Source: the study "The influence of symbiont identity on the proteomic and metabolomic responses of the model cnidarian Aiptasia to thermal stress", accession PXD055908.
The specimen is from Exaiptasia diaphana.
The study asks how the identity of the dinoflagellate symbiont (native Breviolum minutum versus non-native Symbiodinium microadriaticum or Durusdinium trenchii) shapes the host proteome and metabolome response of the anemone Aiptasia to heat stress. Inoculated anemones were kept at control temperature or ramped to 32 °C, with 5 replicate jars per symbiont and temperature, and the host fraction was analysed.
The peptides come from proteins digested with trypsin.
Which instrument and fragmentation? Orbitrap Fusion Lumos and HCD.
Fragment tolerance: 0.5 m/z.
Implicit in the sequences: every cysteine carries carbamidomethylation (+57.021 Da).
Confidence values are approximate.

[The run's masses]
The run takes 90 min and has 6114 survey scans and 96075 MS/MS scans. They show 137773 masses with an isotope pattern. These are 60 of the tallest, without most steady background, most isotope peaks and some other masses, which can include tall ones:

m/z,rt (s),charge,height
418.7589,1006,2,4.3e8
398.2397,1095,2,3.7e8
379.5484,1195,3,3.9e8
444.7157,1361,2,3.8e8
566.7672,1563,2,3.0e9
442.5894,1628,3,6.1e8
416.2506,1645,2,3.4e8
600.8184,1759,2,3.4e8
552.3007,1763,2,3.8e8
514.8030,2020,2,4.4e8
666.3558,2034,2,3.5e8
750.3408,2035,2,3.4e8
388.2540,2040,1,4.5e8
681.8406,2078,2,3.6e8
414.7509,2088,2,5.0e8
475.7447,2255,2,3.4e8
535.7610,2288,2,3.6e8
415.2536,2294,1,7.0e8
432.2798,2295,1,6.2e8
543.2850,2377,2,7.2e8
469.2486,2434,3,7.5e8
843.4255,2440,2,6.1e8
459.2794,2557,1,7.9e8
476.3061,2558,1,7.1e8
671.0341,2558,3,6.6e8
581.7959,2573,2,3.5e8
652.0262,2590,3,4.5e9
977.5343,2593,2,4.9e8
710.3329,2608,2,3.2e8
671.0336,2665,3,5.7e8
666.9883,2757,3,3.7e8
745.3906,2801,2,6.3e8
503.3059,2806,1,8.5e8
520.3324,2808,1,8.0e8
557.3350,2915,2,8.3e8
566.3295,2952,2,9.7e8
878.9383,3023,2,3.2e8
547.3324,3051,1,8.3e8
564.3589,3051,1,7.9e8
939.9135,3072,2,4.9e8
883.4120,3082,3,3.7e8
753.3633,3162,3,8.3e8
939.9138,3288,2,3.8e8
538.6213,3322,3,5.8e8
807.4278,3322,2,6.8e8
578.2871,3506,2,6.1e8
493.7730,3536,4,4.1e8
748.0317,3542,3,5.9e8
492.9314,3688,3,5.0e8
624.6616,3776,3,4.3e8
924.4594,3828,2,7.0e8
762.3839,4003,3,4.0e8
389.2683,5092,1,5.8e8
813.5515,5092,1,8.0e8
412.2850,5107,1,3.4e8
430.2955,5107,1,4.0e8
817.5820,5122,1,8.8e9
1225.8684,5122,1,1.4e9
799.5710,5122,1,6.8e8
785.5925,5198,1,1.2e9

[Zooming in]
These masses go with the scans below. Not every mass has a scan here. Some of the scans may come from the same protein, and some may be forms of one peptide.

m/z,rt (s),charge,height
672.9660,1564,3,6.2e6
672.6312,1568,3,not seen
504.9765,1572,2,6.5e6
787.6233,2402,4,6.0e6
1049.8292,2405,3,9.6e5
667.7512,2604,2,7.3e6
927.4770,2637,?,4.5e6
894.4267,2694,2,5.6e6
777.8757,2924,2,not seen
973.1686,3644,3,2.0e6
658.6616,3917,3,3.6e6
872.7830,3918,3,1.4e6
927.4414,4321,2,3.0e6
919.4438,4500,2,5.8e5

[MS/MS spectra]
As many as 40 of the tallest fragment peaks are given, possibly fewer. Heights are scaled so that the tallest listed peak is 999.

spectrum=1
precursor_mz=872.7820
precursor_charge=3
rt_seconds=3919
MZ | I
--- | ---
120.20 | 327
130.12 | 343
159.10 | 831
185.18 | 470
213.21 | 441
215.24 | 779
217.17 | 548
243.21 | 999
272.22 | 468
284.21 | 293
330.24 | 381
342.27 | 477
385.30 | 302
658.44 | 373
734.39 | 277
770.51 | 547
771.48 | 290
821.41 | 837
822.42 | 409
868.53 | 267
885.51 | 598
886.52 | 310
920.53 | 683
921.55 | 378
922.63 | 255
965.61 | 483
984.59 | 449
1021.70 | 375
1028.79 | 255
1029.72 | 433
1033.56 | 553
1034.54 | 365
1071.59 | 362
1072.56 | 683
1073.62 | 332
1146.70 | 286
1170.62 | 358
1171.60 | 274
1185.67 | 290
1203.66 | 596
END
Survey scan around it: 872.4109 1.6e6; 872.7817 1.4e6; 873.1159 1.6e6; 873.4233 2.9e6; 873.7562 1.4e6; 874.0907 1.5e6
Matched peaks:
734.39: y6
821.41: y7
920.53: y8
1033.56: y9
1146.70: y10
213.21: b2
284.21: b3
185.18: a2
159.10: imm W
822.42: y7+i
921.55: y8+i
1034.54: y9+i
Assignment: LVAPEIGSSQNSTWLLVSCQEGLK
Certainty: 90%
Other candidates: -
From: Death domain-containing protein (A0A913XRE7)

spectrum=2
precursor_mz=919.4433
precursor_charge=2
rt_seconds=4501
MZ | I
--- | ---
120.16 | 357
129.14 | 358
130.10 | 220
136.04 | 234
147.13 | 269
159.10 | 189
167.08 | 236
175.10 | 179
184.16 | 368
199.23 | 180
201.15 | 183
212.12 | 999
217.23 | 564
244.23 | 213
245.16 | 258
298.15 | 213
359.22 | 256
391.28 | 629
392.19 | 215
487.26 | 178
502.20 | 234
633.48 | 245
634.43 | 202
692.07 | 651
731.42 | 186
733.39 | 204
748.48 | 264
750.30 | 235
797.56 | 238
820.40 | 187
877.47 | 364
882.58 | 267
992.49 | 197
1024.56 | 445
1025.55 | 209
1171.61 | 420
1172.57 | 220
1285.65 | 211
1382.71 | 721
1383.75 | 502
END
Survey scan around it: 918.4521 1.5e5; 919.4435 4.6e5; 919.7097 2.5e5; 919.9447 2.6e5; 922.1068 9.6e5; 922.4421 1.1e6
Matched peaks:
147.13: y1
391.28: y3
633.48: y5
748.48: y6
877.47: y7
1024.56: y8
1171.61: y9
1285.65: y10
1382.71: y11
692.07: y11^2
797.56: y13^2
245.16: b2
129.14: y1-H2O
731.42: y6-NH3
217.23: a2
120.16: imm F
392.19: y3+i
1025.55: y8+i
1172.57: y9+i
1383.75: y11+i
Assignment: MIPNPNFFEDLEPFK
Certainty: 99%
Other candidates: -
From: Calnexin (A0A913YSJ0)

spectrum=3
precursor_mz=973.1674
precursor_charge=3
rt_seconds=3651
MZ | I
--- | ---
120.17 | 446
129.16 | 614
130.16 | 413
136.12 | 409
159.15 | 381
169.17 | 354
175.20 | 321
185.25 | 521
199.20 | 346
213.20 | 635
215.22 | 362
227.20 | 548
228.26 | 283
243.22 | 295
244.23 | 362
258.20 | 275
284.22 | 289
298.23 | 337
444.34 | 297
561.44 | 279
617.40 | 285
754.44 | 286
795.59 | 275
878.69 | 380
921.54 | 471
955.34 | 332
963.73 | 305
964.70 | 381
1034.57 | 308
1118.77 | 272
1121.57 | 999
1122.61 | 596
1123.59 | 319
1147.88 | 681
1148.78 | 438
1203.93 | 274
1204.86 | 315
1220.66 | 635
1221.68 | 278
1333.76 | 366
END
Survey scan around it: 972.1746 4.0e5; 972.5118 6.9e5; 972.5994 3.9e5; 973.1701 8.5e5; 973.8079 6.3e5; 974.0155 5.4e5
Matched peaks:
175.20: y1
617.40: y6
1034.57: y9
1121.57: y10
561.44: y10^2
1220.66: y11
1333.76: y12
1147.88: y21^2
1203.93: y22^2
878.69: y24^3
213.20: b2
284.22: b3
185.25: a2
159.15: imm W
1122.61: y10+i
1221.68: y11+i
Assignment: LVAPEIGSSQNSTWLLVSCQEGLKGSR isolated at M+1
Certainty: 90%
Other candidates: -
From: Death domain-containing protein (A0A913XRE7)

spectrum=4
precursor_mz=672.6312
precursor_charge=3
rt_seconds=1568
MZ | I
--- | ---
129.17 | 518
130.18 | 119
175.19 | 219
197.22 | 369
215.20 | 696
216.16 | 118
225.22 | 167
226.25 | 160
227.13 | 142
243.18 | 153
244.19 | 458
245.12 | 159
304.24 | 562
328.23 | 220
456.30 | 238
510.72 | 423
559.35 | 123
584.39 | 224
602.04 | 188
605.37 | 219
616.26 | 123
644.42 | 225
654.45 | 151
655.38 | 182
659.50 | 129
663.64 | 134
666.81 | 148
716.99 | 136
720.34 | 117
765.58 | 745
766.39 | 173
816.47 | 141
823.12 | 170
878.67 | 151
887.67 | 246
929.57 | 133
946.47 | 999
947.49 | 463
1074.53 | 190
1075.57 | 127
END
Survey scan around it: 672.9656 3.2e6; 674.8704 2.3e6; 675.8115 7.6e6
Matched peaks:
175.19: y1
304.24: y2
605.37: y4
720.34: y5
946.47: y7
1074.53: y8
602.04: y9^2
659.50: y10^2
716.99: y11^2
765.58: y12^2
510.72: y12^3
823.12: y13^2
887.67: y14^2
243.18: b2
244.19: b4^2
878.67: y14-H2O^2
225.22: b2-H2O
215.20: a2
584.39: b5 or b10^2
666.81: prec-H2O^3
947.49: y7+i
1075.57: y8+i
Assignment: EIEDPDDKKPEDWDER
Certainty: 99%
Other candidates: -
From: Calnexin (A0A913YSJ0)

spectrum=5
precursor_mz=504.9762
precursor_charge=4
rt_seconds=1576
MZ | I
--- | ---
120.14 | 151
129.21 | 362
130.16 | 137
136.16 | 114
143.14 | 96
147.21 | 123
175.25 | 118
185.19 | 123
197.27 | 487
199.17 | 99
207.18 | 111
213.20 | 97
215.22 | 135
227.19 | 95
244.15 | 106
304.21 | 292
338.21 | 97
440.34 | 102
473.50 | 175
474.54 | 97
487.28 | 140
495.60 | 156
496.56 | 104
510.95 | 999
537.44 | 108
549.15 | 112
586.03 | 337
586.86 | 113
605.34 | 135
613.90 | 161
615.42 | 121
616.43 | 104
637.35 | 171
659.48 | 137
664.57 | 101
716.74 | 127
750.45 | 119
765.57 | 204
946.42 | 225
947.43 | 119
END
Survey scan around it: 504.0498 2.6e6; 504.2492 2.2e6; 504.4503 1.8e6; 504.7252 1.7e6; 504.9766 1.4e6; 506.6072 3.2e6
Matched peaks:
175.25: y1
304.21: y2
605.34: y4
946.42: y7
659.48: y10^2
716.74: y11^2
765.57: y12^2
510.95: y12^3
549.15: y13^3
487.28: b4
586.03: y14-H2O^3
215.22: a2
947.43: y7+i
Assignment: EIEDPDDKKPEDWDER isolated at M+1
Certainty: 99%
Other candidates: -
From: Calnexin (A0A913YSJ0)

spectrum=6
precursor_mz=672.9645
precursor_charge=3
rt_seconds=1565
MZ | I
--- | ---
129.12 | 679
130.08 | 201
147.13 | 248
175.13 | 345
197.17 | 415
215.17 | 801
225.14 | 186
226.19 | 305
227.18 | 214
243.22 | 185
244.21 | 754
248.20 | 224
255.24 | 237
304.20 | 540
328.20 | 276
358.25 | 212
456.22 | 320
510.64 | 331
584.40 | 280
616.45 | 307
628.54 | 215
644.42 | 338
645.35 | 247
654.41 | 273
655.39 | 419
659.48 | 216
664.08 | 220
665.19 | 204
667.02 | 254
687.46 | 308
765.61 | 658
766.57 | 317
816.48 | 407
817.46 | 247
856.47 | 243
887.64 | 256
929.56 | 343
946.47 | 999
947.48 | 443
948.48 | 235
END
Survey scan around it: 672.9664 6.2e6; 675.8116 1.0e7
Matched peaks:
175.13: y1
304.20: y2
946.47: y7
659.48: y10^2
765.61: y12^2
510.64: y12^3
887.64: y14^2
243.22: b2
225.14: b2-H2O
215.17: a2
584.40: b5 or b10^2
667.02: prec-H2O^3
947.48: y7+i
Assignment: EIEDPDDKKPEDWDER isolated at M+1
Certainty: 80%
Other candidates: -
From: Calnexin (A0A913YSJ0), if the peptide is right

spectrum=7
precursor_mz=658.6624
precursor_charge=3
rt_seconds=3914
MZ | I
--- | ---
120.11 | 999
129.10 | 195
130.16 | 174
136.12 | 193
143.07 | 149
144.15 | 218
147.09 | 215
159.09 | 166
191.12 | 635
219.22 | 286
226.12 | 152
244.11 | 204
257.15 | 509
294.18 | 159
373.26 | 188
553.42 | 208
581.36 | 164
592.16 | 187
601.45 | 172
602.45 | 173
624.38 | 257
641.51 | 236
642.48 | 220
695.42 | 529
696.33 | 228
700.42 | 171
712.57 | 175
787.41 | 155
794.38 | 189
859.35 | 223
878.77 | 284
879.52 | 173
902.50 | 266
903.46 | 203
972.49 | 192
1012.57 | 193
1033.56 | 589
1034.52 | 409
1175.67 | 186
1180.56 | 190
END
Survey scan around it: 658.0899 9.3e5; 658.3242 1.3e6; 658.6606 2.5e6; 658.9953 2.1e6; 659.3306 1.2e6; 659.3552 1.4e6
Matched peaks:
147.09: y1
294.18: y2
553.42: y5
624.38: y6
695.42: y7
794.38: y8
1012.57: y10
1175.67: y11
878.77: y16^2
219.22: b2
1033.56: b9
1180.56: b10
129.10: y1-H2O
191.12: a2
120.11: imm F
136.12: imm Y
696.33: y7+i
1034.52: b9+i
Assignment: AFDSIQHYAFVAATSAFK
Certainty: 99%
Other candidates: -
From: Death domain-containing protein (A0A913XRE7)

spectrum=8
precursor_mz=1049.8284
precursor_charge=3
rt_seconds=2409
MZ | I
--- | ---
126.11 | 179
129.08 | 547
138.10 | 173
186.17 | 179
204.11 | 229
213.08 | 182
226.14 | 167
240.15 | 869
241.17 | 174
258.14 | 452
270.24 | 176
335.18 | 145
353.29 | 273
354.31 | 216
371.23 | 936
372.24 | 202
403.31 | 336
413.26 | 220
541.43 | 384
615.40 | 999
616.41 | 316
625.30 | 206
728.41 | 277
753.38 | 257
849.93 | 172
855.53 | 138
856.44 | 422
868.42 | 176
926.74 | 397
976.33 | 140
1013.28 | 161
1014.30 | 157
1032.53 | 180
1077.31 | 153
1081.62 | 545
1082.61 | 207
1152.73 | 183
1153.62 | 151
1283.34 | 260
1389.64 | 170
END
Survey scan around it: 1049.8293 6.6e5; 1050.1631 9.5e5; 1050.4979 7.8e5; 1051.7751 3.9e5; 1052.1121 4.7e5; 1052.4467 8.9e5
Matched peaks:
403.31: y4
615.40: y6
728.41: y7
856.44: y8
1081.62: y10
541.43: y10^2
1152.73: y11
1013.28: y18^2
1077.31: y19^2
1283.34: y23^2
926.74: y25^3
258.14: b2
371.23: b3
186.17: b3^2
129.08: y1-H2O
240.15: b2-H2O
353.29: b3-H2O
372.24: b3+i
616.41: y6+i
1153.62: y11+i
Assignment: EKIPDPDAEKPDDWDEDAPQKIPDANAK
Certainty: 90%
Other candidates: -
From: Calnexin (A0A913YSJ0)

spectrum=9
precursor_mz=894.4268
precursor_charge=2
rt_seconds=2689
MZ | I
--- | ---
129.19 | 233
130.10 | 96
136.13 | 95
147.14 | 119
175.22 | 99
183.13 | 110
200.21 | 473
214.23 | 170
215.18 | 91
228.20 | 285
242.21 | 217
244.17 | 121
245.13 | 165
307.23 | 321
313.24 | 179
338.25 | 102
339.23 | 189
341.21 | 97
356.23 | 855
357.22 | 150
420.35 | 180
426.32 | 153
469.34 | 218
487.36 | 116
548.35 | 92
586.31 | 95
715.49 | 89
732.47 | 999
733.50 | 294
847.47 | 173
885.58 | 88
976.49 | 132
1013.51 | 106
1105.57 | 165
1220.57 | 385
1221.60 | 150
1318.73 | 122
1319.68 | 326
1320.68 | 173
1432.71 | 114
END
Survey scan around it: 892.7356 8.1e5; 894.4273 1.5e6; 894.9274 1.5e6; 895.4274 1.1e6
Matched peaks:
147.14: y1
307.23: y2
420.35: y3
548.35: y4
732.47: y6
847.47: y7
976.49: y8
1105.57: y9
1220.57: y10
1319.68: y11
1432.71: y12
228.20: b2
356.23: b3
469.34: b4
129.19: y1-H2O
715.49: y6-NH3
338.25: b3-H2O
339.23: b3-NH3
200.21: a2
885.58: prec-H2O^2
357.22: b3+i
733.50: y6+i
1221.60: y10+i
1320.68: y11+i
Assignment: NLQIVDEEDPSQICK
Certainty: 99%
Other candidates: -
From: Death domain-containing protein (A0A913XRE7)

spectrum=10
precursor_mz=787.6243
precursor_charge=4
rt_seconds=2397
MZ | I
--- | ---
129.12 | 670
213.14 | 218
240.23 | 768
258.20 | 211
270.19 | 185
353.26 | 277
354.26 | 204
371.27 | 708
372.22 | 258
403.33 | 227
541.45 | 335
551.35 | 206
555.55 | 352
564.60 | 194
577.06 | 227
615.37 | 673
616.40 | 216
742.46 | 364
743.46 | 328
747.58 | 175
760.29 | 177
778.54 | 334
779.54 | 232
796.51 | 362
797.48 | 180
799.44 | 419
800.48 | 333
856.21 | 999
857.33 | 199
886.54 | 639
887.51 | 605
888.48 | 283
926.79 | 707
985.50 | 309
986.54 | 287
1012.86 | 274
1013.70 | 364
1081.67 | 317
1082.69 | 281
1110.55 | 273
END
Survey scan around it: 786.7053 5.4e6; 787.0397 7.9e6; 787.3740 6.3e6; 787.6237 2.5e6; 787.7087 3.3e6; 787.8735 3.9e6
Same neutral mass as scan 8, at another charge and at about the same time. The peaks in common include scan 8's b2, b3, y4, y6, y10, y10^2, y18^2 and y25^3.
Matched peaks:
403.33: y4
615.37: y6
1081.67: y10
541.45: y10^2
577.06: y11^2
1012.86: y18^2
926.79: y25^3
258.20: b2
371.27: b3
129.12: y1-H2O
747.58: y14-H2O^2
240.23: b2-H2O
353.26: b3-H2O
856.21: y23^3 or y8
372.22: b3+i
616.40: y6+i
Assignment: EKIPDPDAEKPDDWDEDAPQKIPDANAK
Certainty: 90%
Other candidates: -
From: Calnexin (A0A913YSJ0)

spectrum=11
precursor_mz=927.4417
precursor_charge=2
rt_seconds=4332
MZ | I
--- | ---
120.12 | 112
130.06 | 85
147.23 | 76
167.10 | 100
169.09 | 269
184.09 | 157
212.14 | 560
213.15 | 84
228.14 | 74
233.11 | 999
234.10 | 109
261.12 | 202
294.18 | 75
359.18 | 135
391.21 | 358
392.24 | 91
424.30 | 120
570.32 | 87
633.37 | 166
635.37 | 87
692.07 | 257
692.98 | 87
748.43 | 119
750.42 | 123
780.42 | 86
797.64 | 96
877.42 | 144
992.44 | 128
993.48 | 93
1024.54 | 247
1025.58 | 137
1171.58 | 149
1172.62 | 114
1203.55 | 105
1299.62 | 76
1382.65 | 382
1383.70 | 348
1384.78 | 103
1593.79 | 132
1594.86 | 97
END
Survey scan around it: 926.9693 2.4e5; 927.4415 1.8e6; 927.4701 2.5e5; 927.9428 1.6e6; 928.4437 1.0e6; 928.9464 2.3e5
Relative to scan 2, this peptide measures about 16.00 Da heavier. The peaks in common include that scan's y5, y6, y7, y8, y9, y11, y11^2 and y13^2. Moved by the same mass: that scan's b2 to 261.12.
Matched peaks:
147.23: y1
294.18: y2
391.21: y3
633.37: y5
748.43: y6
877.42: y7
1024.54: y8
1171.58: y9
1382.65: y11
692.07: y11^2
1593.79: y13
797.64: y13^2
261.12: b2
130.06: y1-NH3
1203.55: b10-H2O
233.11: a2
120.12: imm F
392.24: y3+i
1025.58: y8+i
1172.62: y9+i
1383.70: y11+i
1594.86: y13+i
Assignment: M[Oxidation]IPNPNFFEDLEPFK
Certainty: 99%
Other candidates: -
From: Calnexin (A0A913YSJ0)

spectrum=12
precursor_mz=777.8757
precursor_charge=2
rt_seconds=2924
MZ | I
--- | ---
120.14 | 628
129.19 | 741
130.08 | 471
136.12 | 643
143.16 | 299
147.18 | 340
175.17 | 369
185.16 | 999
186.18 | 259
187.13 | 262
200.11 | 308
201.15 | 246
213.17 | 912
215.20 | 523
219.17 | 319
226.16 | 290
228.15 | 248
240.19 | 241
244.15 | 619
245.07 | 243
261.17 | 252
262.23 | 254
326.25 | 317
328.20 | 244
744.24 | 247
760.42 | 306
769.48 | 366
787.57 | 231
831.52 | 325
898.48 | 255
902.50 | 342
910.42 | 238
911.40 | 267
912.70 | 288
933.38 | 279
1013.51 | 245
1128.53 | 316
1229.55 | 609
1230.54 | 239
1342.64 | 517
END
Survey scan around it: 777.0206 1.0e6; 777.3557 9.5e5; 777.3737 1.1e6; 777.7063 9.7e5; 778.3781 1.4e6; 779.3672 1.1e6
Matched peaks:
175.17: y1
262.23: y2
898.48: y7
1013.51: y8
1128.53: y9
1229.55: y10
1342.64: y11
213.17: b2
326.25: b3
244.15: y2-H2O
185.16: a2
120.14: imm F
1230.54: y10+i
Assignment: IVITDDETFCVSR
Certainty: 99%
Other candidates: -
From: Death domain-containing protein (A0A913XRE7)

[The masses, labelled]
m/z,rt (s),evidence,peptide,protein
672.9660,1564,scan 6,EIEDPDDKKPEDWDER isolated at M+1 (uncertain),"Calnexin (A0A913YSJ0), if the peptide is right"
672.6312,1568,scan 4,EIEDPDDKKPEDWDER,Calnexin (A0A913YSJ0)
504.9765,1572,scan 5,EIEDPDDKKPEDWDER isolated at M+1,Calnexin (A0A913YSJ0)
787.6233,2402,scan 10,EKIPDPDAEKPDDWDEDAPQKIPDANAK,Calnexin (A0A913YSJ0)
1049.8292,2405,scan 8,EKIPDPDAEKPDDWDEDAPQKIPDANAK,Calnexin (A0A913YSJ0)
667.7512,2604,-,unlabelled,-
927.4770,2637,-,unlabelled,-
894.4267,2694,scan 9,NLQIVDEEDPSQICK,Death domain-containing protein (A0A913XRE7)
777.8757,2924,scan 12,IVITDDETFCVSR,Death domain-containing protein (A0A913XRE7)
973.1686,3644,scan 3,LVAPEIGSSQNSTWLLVSCQEGLKGSR isolated at M+1,Death domain-containing protein (A0A913XRE7)
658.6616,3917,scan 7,AFDSIQHYAFVAATSAFK,Death domain-containing protein (A0A913XRE7)
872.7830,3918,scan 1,LVAPEIGSSQNSTWLLVSCQEGLK,Death domain-containing protein (A0A913XRE7)
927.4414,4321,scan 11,M[Oxidation]IPNPNFFEDLEPFK,Calnexin (A0A913YSJ0)
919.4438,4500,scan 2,MIPNPNFFEDLEPFK,Calnexin (A0A913YSJ0)

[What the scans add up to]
- Scans 1, 3, 7, 9 and 12: 5 peptides of Death domain-containing protein (A0A913XRE7). These scans cover residues 54-71, 102-128, 135-149 and 171-183 of its 621 residues.
- Scans 2, 4, 5, 8, 10 and 11: 3 peptides of Calnexin (A0A913YSJ0). These scans cover residues 289-332 and 414-428 of its 594 residues. Scan 6 may belong here too.